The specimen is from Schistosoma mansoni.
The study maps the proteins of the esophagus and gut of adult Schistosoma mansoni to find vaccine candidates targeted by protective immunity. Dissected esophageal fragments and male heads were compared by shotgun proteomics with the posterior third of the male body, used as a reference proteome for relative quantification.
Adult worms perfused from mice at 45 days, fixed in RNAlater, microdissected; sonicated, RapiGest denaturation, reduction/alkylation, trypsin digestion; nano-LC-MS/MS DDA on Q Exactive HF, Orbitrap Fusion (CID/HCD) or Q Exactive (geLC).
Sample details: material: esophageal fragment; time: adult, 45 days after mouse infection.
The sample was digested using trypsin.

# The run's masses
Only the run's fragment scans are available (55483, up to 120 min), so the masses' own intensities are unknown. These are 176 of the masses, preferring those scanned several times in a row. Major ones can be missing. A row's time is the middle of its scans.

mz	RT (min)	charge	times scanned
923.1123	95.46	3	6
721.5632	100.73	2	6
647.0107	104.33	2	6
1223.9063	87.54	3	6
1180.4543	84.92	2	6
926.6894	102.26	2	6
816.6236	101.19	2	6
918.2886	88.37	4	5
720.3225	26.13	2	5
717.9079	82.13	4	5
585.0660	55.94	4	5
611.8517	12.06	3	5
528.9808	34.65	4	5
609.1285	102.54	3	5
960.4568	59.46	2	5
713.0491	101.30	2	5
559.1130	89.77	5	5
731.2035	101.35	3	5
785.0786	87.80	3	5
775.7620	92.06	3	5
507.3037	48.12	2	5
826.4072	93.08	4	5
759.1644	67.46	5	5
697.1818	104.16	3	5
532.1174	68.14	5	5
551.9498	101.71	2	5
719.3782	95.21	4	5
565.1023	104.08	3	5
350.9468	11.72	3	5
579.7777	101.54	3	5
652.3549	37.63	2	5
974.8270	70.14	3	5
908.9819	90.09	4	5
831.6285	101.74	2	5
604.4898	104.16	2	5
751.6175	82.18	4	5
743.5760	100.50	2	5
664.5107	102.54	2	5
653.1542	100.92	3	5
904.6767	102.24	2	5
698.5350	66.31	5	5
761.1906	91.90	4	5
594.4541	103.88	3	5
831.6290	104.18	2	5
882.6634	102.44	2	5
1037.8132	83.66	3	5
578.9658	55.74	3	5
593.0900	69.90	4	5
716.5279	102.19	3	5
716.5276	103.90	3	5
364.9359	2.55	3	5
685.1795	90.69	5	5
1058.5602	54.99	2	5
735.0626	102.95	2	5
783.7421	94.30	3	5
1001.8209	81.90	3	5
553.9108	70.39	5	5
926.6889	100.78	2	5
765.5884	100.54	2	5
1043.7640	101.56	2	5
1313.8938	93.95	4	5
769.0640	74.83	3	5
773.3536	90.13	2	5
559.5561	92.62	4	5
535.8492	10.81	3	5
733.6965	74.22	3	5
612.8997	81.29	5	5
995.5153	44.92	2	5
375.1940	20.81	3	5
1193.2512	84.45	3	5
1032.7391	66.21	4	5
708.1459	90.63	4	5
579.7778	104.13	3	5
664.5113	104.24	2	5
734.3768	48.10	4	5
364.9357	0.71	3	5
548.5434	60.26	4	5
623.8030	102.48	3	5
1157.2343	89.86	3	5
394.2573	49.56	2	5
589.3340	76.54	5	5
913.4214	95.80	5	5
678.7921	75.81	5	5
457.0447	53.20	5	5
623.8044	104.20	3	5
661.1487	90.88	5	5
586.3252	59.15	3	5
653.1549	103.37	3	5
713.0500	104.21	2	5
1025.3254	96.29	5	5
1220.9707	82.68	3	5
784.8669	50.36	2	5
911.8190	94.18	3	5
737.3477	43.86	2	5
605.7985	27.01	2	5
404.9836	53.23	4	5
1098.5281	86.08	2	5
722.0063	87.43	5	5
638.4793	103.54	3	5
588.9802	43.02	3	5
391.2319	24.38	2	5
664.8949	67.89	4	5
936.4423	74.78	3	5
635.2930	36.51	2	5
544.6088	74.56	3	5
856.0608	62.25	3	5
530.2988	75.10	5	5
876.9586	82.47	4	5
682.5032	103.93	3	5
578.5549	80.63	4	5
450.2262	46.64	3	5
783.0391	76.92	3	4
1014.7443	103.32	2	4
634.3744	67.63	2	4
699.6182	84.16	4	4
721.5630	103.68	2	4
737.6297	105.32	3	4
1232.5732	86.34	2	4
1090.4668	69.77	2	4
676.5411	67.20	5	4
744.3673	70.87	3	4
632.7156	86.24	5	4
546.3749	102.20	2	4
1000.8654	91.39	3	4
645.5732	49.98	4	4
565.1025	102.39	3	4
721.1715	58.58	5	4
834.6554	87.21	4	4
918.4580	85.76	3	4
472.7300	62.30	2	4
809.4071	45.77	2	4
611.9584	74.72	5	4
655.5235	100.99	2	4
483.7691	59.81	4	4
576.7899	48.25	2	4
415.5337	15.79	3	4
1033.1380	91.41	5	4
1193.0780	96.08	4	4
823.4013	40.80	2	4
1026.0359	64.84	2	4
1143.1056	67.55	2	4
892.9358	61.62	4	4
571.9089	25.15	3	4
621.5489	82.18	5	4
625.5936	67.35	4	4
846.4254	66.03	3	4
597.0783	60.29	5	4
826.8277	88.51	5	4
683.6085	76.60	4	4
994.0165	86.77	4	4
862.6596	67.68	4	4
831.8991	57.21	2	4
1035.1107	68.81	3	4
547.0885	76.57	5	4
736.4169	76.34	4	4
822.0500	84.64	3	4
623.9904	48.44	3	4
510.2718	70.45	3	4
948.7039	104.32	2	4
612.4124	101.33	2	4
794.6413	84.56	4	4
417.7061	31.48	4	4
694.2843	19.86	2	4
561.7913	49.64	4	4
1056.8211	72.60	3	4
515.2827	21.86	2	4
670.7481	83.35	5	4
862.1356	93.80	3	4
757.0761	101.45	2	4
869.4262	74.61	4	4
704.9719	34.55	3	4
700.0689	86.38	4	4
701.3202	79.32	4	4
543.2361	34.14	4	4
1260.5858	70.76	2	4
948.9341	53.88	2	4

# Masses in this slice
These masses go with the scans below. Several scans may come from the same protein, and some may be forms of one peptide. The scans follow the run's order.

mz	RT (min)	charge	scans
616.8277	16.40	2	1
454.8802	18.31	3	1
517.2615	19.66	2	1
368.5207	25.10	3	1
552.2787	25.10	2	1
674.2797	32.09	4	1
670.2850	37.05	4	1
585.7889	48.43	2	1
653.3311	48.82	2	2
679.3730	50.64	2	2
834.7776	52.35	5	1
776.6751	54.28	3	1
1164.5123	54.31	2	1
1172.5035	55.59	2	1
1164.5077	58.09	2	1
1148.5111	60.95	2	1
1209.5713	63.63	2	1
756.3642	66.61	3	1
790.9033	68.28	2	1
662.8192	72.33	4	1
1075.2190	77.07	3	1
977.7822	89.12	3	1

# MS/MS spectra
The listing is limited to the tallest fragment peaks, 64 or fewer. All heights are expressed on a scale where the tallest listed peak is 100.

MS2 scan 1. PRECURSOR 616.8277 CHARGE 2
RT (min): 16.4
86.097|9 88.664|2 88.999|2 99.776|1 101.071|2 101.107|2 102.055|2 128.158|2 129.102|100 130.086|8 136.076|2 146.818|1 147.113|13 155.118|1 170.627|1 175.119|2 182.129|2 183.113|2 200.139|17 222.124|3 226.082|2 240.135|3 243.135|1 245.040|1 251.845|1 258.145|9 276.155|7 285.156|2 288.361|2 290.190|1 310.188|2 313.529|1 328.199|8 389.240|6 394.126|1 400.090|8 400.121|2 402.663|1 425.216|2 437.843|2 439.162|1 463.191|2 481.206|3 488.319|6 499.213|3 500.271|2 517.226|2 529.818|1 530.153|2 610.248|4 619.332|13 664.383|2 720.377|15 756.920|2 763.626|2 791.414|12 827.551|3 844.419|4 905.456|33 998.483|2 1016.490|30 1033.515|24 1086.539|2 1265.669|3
Proposed sequence: AKQNATTEIEK
Conf.: 99%
Identified fragments:
86.097  immonium L/I
101.071  immonium Q
101.107  immonium K
102.055  immonium E
129.102  y1-H2O+
130.086  y1-NH3+
147.113  y1+
182.129  b2-H2O+
183.113  b2-NH3+
200.139  b2+
243.135  int. EI
258.145  y2-H2O+
276.155  y2+
310.188  b3-H2O+
328.199  b3+
389.240  y3+
425.216  b4-NH3+
500.271  y4-H2O+
619.332  y5+
720.377  y6+
791.414  y7+
844.419  b8+
905.456  y8+
1016.490  y9-NH3+
1033.515  y9+
1086.539  b10+

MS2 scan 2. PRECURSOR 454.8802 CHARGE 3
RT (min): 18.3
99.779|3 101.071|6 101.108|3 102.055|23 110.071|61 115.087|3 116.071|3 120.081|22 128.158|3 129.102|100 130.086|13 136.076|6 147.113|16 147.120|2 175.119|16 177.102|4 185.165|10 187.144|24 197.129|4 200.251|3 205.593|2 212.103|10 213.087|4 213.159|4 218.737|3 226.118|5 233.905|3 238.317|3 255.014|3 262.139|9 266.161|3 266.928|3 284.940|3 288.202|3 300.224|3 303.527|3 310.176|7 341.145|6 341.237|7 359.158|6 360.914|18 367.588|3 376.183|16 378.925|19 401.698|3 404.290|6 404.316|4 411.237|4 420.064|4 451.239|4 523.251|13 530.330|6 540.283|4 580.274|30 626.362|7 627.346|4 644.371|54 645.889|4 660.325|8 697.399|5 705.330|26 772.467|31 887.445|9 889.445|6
Proposed sequence: KAPNENEGFNDK
Conf.: 99%
Identified fragments:
101.108  a1+
102.055  immonium E
120.081  immonium F
129.102  y1-H2O+
130.086  y1-NH3+
147.113  y1+
262.139  y2+
359.158  y3-NH3+
376.183  y3+
411.237  b4+
523.251  y4+
540.283  b5+
580.274  y5+

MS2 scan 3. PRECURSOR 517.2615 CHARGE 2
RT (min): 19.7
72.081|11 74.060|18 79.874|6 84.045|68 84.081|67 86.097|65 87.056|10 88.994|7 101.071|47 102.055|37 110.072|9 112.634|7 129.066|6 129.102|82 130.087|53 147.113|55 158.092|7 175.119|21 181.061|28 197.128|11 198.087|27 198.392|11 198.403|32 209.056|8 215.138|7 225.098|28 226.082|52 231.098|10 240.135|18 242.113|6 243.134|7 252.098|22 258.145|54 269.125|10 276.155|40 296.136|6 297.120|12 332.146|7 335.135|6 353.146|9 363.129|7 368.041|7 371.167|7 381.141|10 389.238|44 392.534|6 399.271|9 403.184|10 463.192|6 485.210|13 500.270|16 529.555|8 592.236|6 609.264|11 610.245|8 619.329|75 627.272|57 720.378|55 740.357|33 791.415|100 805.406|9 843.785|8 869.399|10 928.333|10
Against scan 1, this peptide measures about 199.13 Da lighter. Shared peaks include that scan's y1+, y2+, y3+, y5+, y6+ and y7+.
Proposed sequence: QNATTEIEK
Conf.: 99%
Identified fragments:
74.060  immonium T
84.045  immonium E-H2O
84.081  immonium K-NH3
86.097  immonium L/I
87.056  immonium N
101.071  a1+
102.055  immonium E
129.102  y1-H2O+
130.087  y1-NH3+
147.113  y1+
215.138  int. EI-CO
225.098  b2-H2O+
226.082  b2-NH3+
231.098  int. TE
243.134  int. EI
258.145  y2-H2O+
276.155  y2+
296.136  b3-H2O+
297.120  b3-NH3+
332.146  int. TTE
389.238  y3+
403.184  int. ATTE
500.270  y4-H2O+
619.329  y5+
627.272  b6-H2O+
720.378  y6+
740.357  b7-H2O+
791.415  y7+
869.399  b8-H2O+

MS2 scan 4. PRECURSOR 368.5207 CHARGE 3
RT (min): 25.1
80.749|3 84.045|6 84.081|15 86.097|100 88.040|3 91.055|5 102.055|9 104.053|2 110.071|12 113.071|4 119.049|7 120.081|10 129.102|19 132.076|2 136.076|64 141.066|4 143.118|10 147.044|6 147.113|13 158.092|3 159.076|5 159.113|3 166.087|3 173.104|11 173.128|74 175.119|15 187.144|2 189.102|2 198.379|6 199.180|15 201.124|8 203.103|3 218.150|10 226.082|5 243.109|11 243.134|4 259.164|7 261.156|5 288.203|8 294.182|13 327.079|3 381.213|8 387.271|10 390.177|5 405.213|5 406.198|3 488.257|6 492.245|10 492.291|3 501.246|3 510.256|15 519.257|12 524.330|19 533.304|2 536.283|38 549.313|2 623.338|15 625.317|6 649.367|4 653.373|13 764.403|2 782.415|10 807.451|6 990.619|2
Proposed sequence: YGTEEHVLR
Conf.: 99%
Identified fragments:
84.045  immonium E-H2O
86.097  immonium L/I
102.055  immonium E
110.071  immonium H
136.076  immonium Y
158.092  y1-NH3+
175.119  y1+
288.203  y2+
387.271  y3+
524.330  y4+
653.373  y5+
764.403  y6-H2O+
782.415  y6+

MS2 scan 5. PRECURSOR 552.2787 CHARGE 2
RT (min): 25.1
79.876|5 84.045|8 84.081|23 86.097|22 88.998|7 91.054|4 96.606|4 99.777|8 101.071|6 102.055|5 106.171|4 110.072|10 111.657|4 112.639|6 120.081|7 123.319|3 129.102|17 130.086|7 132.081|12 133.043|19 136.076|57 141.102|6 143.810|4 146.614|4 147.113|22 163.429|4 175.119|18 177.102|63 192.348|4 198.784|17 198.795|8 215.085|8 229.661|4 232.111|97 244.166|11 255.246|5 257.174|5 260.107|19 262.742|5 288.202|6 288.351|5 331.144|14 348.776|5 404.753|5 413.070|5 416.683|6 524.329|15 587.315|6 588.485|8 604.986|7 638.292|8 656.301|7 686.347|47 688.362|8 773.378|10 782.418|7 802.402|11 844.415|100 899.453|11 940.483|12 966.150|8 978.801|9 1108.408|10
The same neutral mass as scan 4, in a different charge state and at about the same time. The peaks in common include that scan's y1+, y2+, y4+ and y6+.
Proposed sequence: YGTEEHVLR
Conf.: 98%
Identified fragments:
84.045  immonium E-H2O
86.097  immonium L/I
102.055  immonium E
110.072  immonium H
136.076  immonium Y
175.119  y1+
288.202  y2+
524.329  y4+
782.418  y6+
940.483  y8+

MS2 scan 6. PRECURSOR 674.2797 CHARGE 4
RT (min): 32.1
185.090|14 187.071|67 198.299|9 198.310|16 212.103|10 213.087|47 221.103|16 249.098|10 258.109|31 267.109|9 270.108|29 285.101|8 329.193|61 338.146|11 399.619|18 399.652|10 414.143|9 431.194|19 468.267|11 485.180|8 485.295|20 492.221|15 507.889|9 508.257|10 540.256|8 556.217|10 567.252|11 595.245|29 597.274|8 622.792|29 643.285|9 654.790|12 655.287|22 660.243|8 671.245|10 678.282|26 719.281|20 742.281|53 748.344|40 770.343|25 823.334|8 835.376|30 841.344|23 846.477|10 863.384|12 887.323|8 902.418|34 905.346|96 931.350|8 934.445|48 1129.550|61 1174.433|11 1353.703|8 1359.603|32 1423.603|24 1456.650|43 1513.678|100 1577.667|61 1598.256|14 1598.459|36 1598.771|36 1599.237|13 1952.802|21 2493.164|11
Proposed sequence: ADAAEHM[Oxidation]YPDGPDDNGNM[Oxidation]FERPGR
Conf.: 99%
Identified fragments:
187.071  b2+
258.109  b3+
270.108  int. PDG
329.193  y3+
338.146  int. AEH
414.143  int. EHM[Oxidation]
468.267  y4-NH3+
485.180  int. AEHM[Oxidation]
485.295  y4+
508.257  y9-CH4SO++
540.256  y9++
567.252  a6+
595.245  b6+
597.274  y10++
622.792  y11-CH4SO++
654.790  y11++
678.282  b7-CH4SO+
742.281  b7+
841.344  b8-CH4SO+
887.323  b8-H2O+
905.346  b8+
1129.550  y10-CH4SO+
1174.433  b11+
1359.603  y12-CH4SO+
1423.603  y12+
1456.650  y13-CH4SO+
1513.678  y14-CH4SO+
1577.667  y14+
1952.802  y17+

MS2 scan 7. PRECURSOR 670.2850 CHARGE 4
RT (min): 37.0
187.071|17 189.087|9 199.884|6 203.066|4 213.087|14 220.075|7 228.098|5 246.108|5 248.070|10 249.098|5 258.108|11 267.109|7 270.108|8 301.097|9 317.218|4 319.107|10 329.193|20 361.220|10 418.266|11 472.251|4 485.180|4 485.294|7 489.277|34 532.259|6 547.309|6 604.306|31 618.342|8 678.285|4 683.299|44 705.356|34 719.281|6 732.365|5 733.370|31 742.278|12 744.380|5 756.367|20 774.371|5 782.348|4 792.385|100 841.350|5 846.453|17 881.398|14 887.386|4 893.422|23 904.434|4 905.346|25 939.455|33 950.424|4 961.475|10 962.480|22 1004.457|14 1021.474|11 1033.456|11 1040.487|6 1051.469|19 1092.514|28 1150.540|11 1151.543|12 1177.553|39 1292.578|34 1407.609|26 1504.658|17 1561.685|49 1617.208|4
Relative to scan 6, this peptide measures about 15.98 Da lighter. Recurring here: scan 6's b2+, b3+, b7+, b8+, y3+ and y4+. Shifted by that mass, divided by the ion's charge: scan 6's y9++ to 532.259, y12+ to 1407.609, y14+ to 1561.685.
Proposed sequence: ADAAEHM[Oxidation]YPDGPDDNGNMFERPGR
Conf.: 90%
Identified fragments:
187.071  b2+
258.108  b3+
270.108  int. PDG
329.193  y3+
485.180  int. AEHM[Oxidation]
485.294  y4+
532.259  y9++
678.285  b7-CH4SO+
742.278  b7+
744.380  y6-NH3+
841.350  b8-CH4SO+
887.386  y16++
905.346  b8+
1177.553  y10+
1292.578  y11+
1407.609  y12+
1504.658  y13+
1561.685  y14+
Probably co-isolated: C[Carbamidomethyl]SAQC[Carbamidomethyl]WETGIK, charge 2, m/z 670.29; its peaks: b2+ 248.070, y3+ 317.218, b3+ 319.107, y4+ 418.266, y5+ 547.309, y7+ 893.422, y8+ 1021.474, y9+ 1092.514

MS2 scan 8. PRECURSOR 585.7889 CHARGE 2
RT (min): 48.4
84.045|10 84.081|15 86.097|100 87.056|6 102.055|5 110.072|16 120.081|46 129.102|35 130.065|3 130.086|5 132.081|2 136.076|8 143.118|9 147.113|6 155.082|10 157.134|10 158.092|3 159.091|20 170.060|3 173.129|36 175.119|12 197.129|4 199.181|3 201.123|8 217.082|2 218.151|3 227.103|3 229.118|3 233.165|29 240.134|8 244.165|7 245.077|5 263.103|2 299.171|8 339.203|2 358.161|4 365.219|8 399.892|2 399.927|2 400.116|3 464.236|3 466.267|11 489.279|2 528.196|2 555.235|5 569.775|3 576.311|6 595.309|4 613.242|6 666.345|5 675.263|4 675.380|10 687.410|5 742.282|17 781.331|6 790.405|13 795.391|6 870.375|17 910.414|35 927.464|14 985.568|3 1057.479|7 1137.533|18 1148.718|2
Proposed sequence: LFDEAETFAK
Conf.: 99%
Identified fragments:
84.045  immonium E-H2O
84.081  immonium K-NH3
86.097  immonium L/I
102.055  immonium E
120.081  immonium F
129.102  y1-H2O+
130.086  y1-NH3+
147.113  y1+
201.123  y2-NH3+
217.082  int. DE-CO
218.151  y2+
233.165  a2+
245.077  int. DE
263.103  int. FD
365.219  y3+
466.267  y4+
595.309  y5+
666.345  y6+
795.391  y7+
910.414  y8+
1057.479  y9+
Probably co-isolated: SLWDDPGIKEC[Carbamidomethyl]YDR, charge 3, m/z 585.27; its peaks: y1+ 175.119, y4+ 613.242, y5+ 742.282, y6+ 870.375, y9+ 1137.533

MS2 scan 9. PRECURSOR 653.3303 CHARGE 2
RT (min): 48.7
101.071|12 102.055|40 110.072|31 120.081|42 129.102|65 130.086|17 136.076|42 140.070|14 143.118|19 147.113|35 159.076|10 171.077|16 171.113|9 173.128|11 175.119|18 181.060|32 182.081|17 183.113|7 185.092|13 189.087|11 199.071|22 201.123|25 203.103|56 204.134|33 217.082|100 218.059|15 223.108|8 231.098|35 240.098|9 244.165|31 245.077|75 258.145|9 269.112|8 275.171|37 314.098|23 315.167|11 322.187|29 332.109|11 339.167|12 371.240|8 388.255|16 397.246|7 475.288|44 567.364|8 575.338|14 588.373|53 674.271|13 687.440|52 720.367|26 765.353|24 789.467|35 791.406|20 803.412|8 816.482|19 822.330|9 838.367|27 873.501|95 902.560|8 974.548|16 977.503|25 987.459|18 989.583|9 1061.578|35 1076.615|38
Proposed sequence: DESTGEVLSLAGK
Conf.: 99%
Identified fragments:
102.055  immonium E
129.102  y1-H2O+
130.086  y1-NH3+
147.113  y1+
159.076  int. TG
171.077  int. ST-H2O
173.128  int. LS-CO
183.113  int. LS-H2O
189.087  int. ST
201.123  int. LS
204.134  y2+
217.082  a2+
245.077  b2+
258.145  y3-NH3+
275.171  y3+
314.098  b3-H2O+
332.109  b3+
388.255  y4+
475.288  y5+
588.373  y6+
687.440  y7+
816.482  y8+
873.501  y9+
974.548  y10+
1061.578  y11+

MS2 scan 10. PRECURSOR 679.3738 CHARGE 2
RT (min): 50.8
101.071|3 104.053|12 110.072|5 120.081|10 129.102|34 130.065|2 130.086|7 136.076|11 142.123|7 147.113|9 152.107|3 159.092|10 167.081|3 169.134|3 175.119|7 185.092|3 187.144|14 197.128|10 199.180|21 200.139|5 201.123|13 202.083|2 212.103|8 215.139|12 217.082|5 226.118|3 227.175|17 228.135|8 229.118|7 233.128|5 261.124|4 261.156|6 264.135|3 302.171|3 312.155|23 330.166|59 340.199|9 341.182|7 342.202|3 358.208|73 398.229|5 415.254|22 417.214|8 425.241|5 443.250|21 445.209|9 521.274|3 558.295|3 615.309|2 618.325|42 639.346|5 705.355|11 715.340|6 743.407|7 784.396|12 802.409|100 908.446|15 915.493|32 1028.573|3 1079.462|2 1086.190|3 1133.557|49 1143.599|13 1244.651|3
Proposed sequence: LTDILPSPYPNK
Conf.: 99%
Identified fragments:
129.102  y1-H2O+
130.086  y1-NH3+
136.076  immonium Y
147.113  y1+
167.081  int. PS-H2O
185.092  int. PS
187.144  a2+
197.128  b2-H2O+
199.180  int. IL-CO
201.123  int. DI-CO
212.103  int. PN
215.139  b2+
217.082  int. TD
227.175  int. IL
229.118  int. DI
233.128  int. PY-CO
261.124  int. PY
261.156  y2+
302.171  a3+
312.155  b3-H2O+
330.166  b3+
340.199  y3-H2O+
341.182  y3-NH3+
342.202  int. DIL
358.208  y3+
415.254  a4+
425.241  b4-H2O+
443.250  b4+
445.209  int. PSPY
521.274  y4+
618.325  y5+
705.355  y6+
784.396  y7-H2O+
802.409  y7+
915.493  y8+
1028.573  y9+
1143.599  y10+
1244.651  y11+

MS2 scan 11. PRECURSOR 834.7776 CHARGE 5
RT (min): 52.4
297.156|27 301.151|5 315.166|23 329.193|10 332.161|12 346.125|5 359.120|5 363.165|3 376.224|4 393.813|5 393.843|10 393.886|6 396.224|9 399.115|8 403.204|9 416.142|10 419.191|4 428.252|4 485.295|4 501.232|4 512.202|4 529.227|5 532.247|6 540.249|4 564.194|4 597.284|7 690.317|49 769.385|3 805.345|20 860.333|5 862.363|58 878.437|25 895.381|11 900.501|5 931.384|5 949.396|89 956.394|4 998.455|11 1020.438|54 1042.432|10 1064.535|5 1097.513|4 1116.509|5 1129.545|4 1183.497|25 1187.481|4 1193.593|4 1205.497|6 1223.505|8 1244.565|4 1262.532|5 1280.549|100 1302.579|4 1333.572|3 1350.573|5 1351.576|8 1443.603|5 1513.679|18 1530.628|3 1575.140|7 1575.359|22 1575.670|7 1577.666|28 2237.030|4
Relative to scan 6, the neutral mass is about 1475.76 Da heavier. Recurring here: scan 6's y3+, y4+, y9++, y10++ and y14+.
Proposed sequence: YLVNTVLTEDEAKADAAEHM[Oxidation]YPDGPDDNGNM[Oxidation]FERPGR
Conf.: 60%
Identified fragments:
329.193  y3+
376.224  b3+
485.295  y4+
540.249  y9++
597.284  y10++
895.381  y16++
1129.545  y10-CH4SO+
1183.497  y20++
1513.679  y14-CH4SO+
1577.666  y14+

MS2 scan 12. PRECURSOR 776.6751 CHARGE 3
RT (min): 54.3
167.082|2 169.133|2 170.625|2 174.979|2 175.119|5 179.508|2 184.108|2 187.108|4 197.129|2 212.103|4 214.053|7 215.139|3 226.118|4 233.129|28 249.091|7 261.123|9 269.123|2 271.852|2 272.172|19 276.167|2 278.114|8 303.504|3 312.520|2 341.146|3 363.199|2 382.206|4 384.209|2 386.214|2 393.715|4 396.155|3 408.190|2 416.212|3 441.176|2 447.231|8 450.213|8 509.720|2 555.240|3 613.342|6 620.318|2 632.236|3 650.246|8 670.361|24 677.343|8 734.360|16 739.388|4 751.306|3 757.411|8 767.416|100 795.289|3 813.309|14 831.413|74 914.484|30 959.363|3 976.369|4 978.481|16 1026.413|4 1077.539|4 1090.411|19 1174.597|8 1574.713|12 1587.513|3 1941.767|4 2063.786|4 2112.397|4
Proposed sequence: TM[Oxidation]SEGQYYNPYFPGGGIGM[Oxidation]AR
Conf.: 99%
Identified fragments:
175.119  y1+
212.103  int. PGG
249.091  b2+
269.123  int. PGGG
382.206  int. PGGGI
384.209  y9-CH4SO++
386.214  y4-CH4SO+
408.190  int. PYF
416.212  y9++
441.176  int. YYN
450.213  y4+
613.342  y7-CH4SO+
620.318  y6+
632.236  b6-H2O+
650.246  b6+
670.361  y8-CH4SO+
677.343  y7+
734.360  y8+
767.416  y9-CH4SO+
795.289  b7-H2O+
813.309  b7+
831.413  y9+
914.484  y10-CH4SO+
976.369  b8+
978.481  y10+
1026.413  b9-CH4SO+
1090.411  b9+
1174.597  y12-CH4SO+

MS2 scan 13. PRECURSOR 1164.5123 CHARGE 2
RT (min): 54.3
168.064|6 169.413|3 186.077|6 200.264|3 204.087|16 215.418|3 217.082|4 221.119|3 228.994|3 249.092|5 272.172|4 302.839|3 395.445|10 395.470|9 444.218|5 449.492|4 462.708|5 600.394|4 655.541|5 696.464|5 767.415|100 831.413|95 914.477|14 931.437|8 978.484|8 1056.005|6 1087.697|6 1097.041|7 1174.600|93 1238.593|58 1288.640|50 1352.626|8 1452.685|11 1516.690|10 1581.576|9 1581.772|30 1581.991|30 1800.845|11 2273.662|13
The same neutral mass as scan 12, at another charge and at about the same time. The peaks in common include that scan's b2+, y9+ and y10+.
Proposed sequence: TM[Oxidation]SEGQYYNPYFPGGGIGM[Oxidation]AR
Conf.: 90%
Identified fragments:
249.092  b2+
767.415  y9-CH4SO+
831.413  y9+
914.477  y10-CH4SO+
978.484  y10+
1174.600  y12-CH4SO+
1238.593  y12+
1288.640  y13-CH4SO+
1352.626  y13+

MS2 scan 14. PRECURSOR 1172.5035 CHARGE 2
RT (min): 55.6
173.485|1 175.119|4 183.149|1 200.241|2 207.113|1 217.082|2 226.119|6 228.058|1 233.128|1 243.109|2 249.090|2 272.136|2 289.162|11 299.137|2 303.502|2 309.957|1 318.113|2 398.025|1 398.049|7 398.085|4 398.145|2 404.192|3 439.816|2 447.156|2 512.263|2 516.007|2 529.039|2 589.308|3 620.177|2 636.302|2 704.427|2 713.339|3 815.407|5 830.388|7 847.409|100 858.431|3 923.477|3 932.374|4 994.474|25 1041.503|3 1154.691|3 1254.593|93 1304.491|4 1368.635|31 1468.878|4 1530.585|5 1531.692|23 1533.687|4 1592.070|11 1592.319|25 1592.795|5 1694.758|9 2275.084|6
Proposed sequence: TM[Oxidation]SEGQYYNPYFPGGGIGM[Dioxidation]AR
Conf.: 35%
Identified fragments:
175.119  y1+
217.082  int. SE
249.090  b2+
318.113  b3-H2O+
447.156  b4-H2O+
830.388  y9-NH3+
847.409  y9+
994.474  y10+
1254.593  y12+
1368.635  y13+
1531.692  y14+
1694.758  y15+

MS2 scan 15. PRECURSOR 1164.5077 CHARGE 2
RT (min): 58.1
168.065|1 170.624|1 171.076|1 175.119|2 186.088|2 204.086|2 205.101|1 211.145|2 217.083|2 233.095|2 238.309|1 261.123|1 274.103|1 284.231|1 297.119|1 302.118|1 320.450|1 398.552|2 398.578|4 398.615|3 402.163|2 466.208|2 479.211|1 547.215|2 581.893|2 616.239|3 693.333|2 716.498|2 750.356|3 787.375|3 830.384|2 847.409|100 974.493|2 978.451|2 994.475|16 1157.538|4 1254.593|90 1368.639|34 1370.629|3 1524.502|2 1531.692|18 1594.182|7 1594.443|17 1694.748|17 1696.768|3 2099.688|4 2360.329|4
Proposed sequence: TMSEGQYYNPYFPGGGIGM[Dioxidation]AR
Conf.: 85%
Identified fragments:
175.119  y1+
186.088  int. GQ
205.101  a2+
217.083  int. SE
233.095  b2+
261.123  int. PY
274.103  int. SEG
302.118  b3-H2O+
402.163  int. SEGQ
466.208  y4+
616.239  b6-H2O+
693.333  y7+
750.356  y8+
830.384  y9-NH3+
847.409  y9+
994.475  y10+
1157.538  y11+
1254.593  y12+
1368.639  y13+
1531.692  y14+

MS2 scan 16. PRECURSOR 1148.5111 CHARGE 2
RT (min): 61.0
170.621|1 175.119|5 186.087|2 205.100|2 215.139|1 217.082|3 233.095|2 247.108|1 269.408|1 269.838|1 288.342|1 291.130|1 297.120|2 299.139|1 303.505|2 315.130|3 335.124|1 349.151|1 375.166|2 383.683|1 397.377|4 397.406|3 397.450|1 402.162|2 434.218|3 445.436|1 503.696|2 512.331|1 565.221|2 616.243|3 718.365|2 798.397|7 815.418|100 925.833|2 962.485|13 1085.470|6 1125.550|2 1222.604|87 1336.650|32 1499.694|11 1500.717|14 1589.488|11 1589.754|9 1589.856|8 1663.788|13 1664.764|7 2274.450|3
Against scan 15, this peptide measures about 31.99 Da lighter. The peaks in common include that scan's b2+ and y1+. Shifted by that mass: that scan's y4+ to 434.218, y8+ to 718.365, y9+ to 815.418, y10+ to 962.485, y11+ to 1125.550.
Proposed sequence: TMSEGQYYNPYFPGGGIGMAR
Conf.: 99%
Identified fragments:
175.119  y1+
186.087  int. GQ
205.100  a2+
217.082  int. SE
233.095  b2+
297.120  int. EGQ-H2O
315.130  int. EGQ
349.151  int. GQY
375.166  int. YNP
402.162  int. SEGQ
434.218  y4+
616.243  b6-H2O+
718.365  y8+
798.397  y9-NH3+
815.418  y9+
962.485  y10+
1125.550  y11+
1222.604  y12+
1336.650  y13+

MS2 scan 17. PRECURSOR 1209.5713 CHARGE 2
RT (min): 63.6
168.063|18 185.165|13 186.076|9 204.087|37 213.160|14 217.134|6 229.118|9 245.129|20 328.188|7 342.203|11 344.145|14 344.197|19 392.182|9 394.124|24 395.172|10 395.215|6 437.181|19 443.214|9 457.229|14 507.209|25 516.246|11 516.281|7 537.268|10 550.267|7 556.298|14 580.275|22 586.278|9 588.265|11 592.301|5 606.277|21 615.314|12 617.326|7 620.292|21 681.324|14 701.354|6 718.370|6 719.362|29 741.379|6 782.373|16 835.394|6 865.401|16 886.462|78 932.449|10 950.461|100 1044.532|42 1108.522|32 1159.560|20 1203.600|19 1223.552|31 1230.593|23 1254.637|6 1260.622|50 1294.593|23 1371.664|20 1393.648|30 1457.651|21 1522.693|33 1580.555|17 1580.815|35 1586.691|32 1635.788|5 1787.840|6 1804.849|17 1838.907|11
Proposed sequence: VLYDDLIEYADGTPATTSQM[Oxidation]AK
Conf.: 99%
Identified fragments:
185.165  a2+
213.160  b2+
342.203  int. DLI
344.145  int. DDL
392.182  int. LYD
394.124  int. YDD
457.229  int. DDLI
507.209  int. LYDD
516.281  y5-CH4SO+
580.275  y5+
588.265  b5-H2O+
606.277  b5+
617.326  y6-CH4SO+
681.324  y6+
701.354  b6-H2O+
718.370  y7-CH4SO+
719.362  b6+
782.373  y7+
835.394  y8-H2O+
886.462  y9-CH4SO+
932.449  y9-H2O+
950.461  y9+
1044.532  y11-CH4SO+
1108.522  y11+
1159.560  y12-CH4SO+
1223.552  y12+
1230.593  y13-CH4SO+
1294.593  y13+
1457.651  y14+
1522.693  y15-CH4SO+
1586.691  y15+
1635.788  y16-CH4SO+

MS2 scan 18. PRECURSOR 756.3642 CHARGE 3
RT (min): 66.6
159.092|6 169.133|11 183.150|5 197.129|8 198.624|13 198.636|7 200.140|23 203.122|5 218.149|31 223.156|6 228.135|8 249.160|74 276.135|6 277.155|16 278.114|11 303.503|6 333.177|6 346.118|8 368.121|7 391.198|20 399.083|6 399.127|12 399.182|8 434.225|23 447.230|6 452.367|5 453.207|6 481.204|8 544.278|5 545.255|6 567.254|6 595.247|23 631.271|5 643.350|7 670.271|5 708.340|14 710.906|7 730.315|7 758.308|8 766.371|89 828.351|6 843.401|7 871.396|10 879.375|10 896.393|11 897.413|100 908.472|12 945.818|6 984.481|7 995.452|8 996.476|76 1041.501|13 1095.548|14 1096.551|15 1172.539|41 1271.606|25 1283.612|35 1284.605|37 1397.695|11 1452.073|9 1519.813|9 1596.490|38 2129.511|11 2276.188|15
Proposed sequence: IYNIDDHIGMVVMGFQTDAK
Conf.: 99%
Identified fragments:
200.140  y2-H2O+
218.149  y2+
228.135  int. NI
249.160  a2+
276.135  int. FQ
277.155  b2+
278.114  int. YN
333.177  y3+
368.121  int. DDH
391.198  b3+
434.225  y4+
481.204  int. IDDH
544.278  y5-H2O+
545.255  y5-NH3+
766.371  y7+
843.401  a7+
871.396  b7+
897.413  y8+
984.481  b8+
996.476  y9+
1041.501  b9+
1095.548  y10+
1096.551  y10+ 13C
1172.539  b10+
1271.606  b11+
1283.612  y12+
1284.605  y12+ 13C

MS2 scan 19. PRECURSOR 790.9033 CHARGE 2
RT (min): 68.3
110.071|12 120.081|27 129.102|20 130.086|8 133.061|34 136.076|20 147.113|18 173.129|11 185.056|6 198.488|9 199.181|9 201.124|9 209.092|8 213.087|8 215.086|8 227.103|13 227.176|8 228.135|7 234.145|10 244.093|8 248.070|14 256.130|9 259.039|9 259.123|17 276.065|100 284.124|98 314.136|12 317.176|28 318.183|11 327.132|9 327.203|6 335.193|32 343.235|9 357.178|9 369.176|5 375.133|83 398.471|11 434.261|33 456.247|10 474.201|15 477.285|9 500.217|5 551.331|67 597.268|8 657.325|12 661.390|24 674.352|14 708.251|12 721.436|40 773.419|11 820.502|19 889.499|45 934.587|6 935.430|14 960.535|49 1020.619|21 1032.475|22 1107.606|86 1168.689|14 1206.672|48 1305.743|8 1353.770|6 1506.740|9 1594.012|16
Proposed sequence: DC[Carbamidomethyl]VVFAVENIVTSK
Conf.: 99%
Identified fragments:
120.081  immonium F
129.102  y1-H2O+
130.086  y1-NH3+
147.113  y1+
173.129  int. VT-CO
201.124  int. VT
228.135  int. NI
234.145  y2+
244.093  int. EN
248.070  a2+
276.065  b2+
318.183  int. VFA
327.203  int. NIV
335.193  y3+
357.178  int. ENI
375.133  b3+
434.261  y4+
456.247  int. VENI
474.201  b4+
661.390  y6+
889.499  y8+
960.535  y9+
1107.606  y10+
1206.672  y11+
1305.743  y12+

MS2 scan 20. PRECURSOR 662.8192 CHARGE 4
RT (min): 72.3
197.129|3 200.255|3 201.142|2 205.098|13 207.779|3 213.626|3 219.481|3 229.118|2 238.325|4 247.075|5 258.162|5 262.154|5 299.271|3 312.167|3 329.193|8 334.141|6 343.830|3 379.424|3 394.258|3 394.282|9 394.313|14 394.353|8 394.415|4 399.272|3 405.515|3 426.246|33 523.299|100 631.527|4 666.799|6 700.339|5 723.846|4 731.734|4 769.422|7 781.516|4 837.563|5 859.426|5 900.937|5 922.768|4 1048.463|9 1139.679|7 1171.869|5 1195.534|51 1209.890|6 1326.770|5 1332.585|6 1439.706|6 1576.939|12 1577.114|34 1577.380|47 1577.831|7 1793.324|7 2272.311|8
Proposed sequence: AREGNEDYIFHLLTGYMDPPPGR
Conf.: 90%
Identified fragments:
213.626  y4++
247.075  int. MD
262.154  y5++
312.167  y3-NH3+
329.193  y3+
426.246  y4+
523.299  y5+
666.799  b11++
1048.463  b9+
1195.534  b10+
1332.585  b11+

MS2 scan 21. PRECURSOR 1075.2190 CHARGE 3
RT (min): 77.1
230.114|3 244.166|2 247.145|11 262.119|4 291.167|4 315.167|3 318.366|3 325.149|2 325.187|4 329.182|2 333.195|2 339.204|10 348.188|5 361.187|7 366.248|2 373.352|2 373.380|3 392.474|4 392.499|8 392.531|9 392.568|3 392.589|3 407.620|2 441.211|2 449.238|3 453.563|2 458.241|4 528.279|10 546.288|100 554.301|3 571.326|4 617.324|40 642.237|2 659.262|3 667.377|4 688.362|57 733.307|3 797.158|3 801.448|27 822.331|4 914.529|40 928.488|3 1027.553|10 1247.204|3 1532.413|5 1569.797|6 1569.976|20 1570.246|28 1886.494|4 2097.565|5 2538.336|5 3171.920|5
Proposed sequence: VFNPIQTQVFNSLYNSDENVLIAAPTGSGK
Conf.: 90%
Identified fragments:
230.114  int. QT
247.145  b2+
262.119  int. FN
291.167  y3+
315.167  int. NSL
325.187  int. NPI
329.182  int. TQV
333.195  a3+
339.204  int. PIQ
348.188  y4+
361.187  b3+
441.211  b4-NH3+
449.238  y5+
458.241  b4+
528.279  y6-H2O+
546.288  y6+
554.301  b5-NH3+
571.326  b5+
617.324  y7+
667.377  int. PIQTQV
688.362  y8+
801.448  y9+
914.529  y10+
928.488  b8+
1027.553  b9+

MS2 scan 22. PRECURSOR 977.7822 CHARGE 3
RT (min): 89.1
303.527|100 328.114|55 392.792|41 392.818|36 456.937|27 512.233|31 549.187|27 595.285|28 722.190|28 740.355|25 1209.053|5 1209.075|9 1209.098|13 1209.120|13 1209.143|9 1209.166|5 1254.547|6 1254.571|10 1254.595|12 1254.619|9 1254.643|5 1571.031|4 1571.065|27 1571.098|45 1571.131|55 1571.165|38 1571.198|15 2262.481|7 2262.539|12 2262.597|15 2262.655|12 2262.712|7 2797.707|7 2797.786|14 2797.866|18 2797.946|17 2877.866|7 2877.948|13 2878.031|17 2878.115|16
Proposed sequence: DPDIAEVYFPGWGETWSIENLDSYK
Conf.: 60%
Identified fragments:
328.114  b3+
512.233  b5+
740.355  b7+
1254.595  y10+

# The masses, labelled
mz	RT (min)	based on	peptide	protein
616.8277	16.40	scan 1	AKQNATTEIEK	Proteasome subunit alpha type-3 (G4VHX9)
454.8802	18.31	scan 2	KAPNENEGFNDK	Phosphatidylcholine-sterol acyltransferase (Lecithin-cholesterol acyltransferase)/ Phospholipase A (A0A3Q0KSH1)
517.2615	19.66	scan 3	QNATTEIEK	Proteasome subunit alpha type-3 (G4VHX9)
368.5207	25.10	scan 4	YGTEEHVLR	U5 small nuclear ribonucleoprotein 200 kDa helicase (A0A3Q0KK47)
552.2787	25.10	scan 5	YGTEEHVLR	U5 small nuclear ribonucleoprotein 200 kDa helicase (A0A3Q0KK47)
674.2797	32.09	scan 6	ADAAEHM[Oxidation]YPDGPDDNGNM[Oxidation]FERPGR	Cytochrome C1, putative (G4LZ24)
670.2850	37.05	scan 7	ADAAEHM[Oxidation]YPDGPDDNGNMFERPGR	Cytochrome C1, putative (G4LZ24)
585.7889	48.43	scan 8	LFDEAETFAK	Proteasome subunit alpha type-3 (G4VHX9)
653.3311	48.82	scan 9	DESTGEVLSLAGK	U5 small nuclear ribonucleoprotein 200 kDa helicase (A0A3Q0KK47)
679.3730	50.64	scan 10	LTDILPSPYPNK	Cytochrome C1, putative (G4LZ24)
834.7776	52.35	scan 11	YLVNTVLTEDEAKADAAEHM[Oxidation]YPDGPDDNGNM[Oxidation]FERPGR (uncertain)	Cytochrome C1, putative (G4LZ24), if the peptide is right
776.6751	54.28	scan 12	TM[Oxidation]SEGQYYNPYFPGGGIGM[Oxidation]AR	Cytochrome C1, putative (G4LZ24)
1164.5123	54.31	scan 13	TM[Oxidation]SEGQYYNPYFPGGGIGM[Oxidation]AR	Cytochrome C1, putative (G4LZ24)
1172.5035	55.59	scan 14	TM[Oxidation]SEGQYYNPYFPGGGIGM[Dioxidation]AR (only a guess)	Cytochrome C1, putative (G4LZ24), if the peptide is right
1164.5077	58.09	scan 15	TMSEGQYYNPYFPGGGIGM[Dioxidation]AR	Cytochrome C1, putative (G4LZ24)
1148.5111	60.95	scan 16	TMSEGQYYNPYFPGGGIGMAR	Cytochrome C1, putative (G4LZ24)
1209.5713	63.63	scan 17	VLYDDLIEYADGTPATTSQM[Oxidation]AK	Cytochrome C1, putative (G4LZ24)
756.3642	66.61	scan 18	IYNIDDHIGMVVMGFQTDAK	Proteasome subunit alpha type-3 (G4VHX9)
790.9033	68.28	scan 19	DC[Carbamidomethyl]VVFAVENIVTSK	Proteasome subunit alpha type-3 (G4VHX9)
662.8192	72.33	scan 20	AREGNEDYIFHLLTGYMDPPPGR	Cytochrome C1, putative (G4LZ24)
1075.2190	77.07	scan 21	VFNPIQTQVFNSLYNSDENVLIAAPTGSGK	U5 small nuclear ribonucleoprotein 200 kDa helicase (A0A3Q0KK47)
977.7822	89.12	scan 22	DPDIAEVYFPGWGETWSIENLDSYK (uncertain)	Phosphatidylcholine-sterol acyltransferase (Lecithin-cholesterol acyltransferase)/ Phospholipase A (A0A3Q0KSH1), if the peptide is right

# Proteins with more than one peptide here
- Scans 1, 3, 8, 18 and 19: 5 peptides of Proteasome subunit alpha type-3 (G4VHX9). These scans cover residues 44-57, 67-86, 168-178 and 231-240 of its 254 residues.
- Scans 4, 5, 9 and 21: 3 peptides of U5 small nuclear ribonucleoprotein 200 kDa helicase (A0A3Q0KK47). These scans cover residues 34-46, 1269-1277 and 1351-1380 of its 2211 residues.
- Scans 6, 7, 10, 12, 13, 15, 16, 17 and 20: 5 peptides of Cytochrome C1, putative (G4LZ24). These scans cover residues 113-148 and 169-234 of its 296 residues. Scans 11 and 14 may belong here too.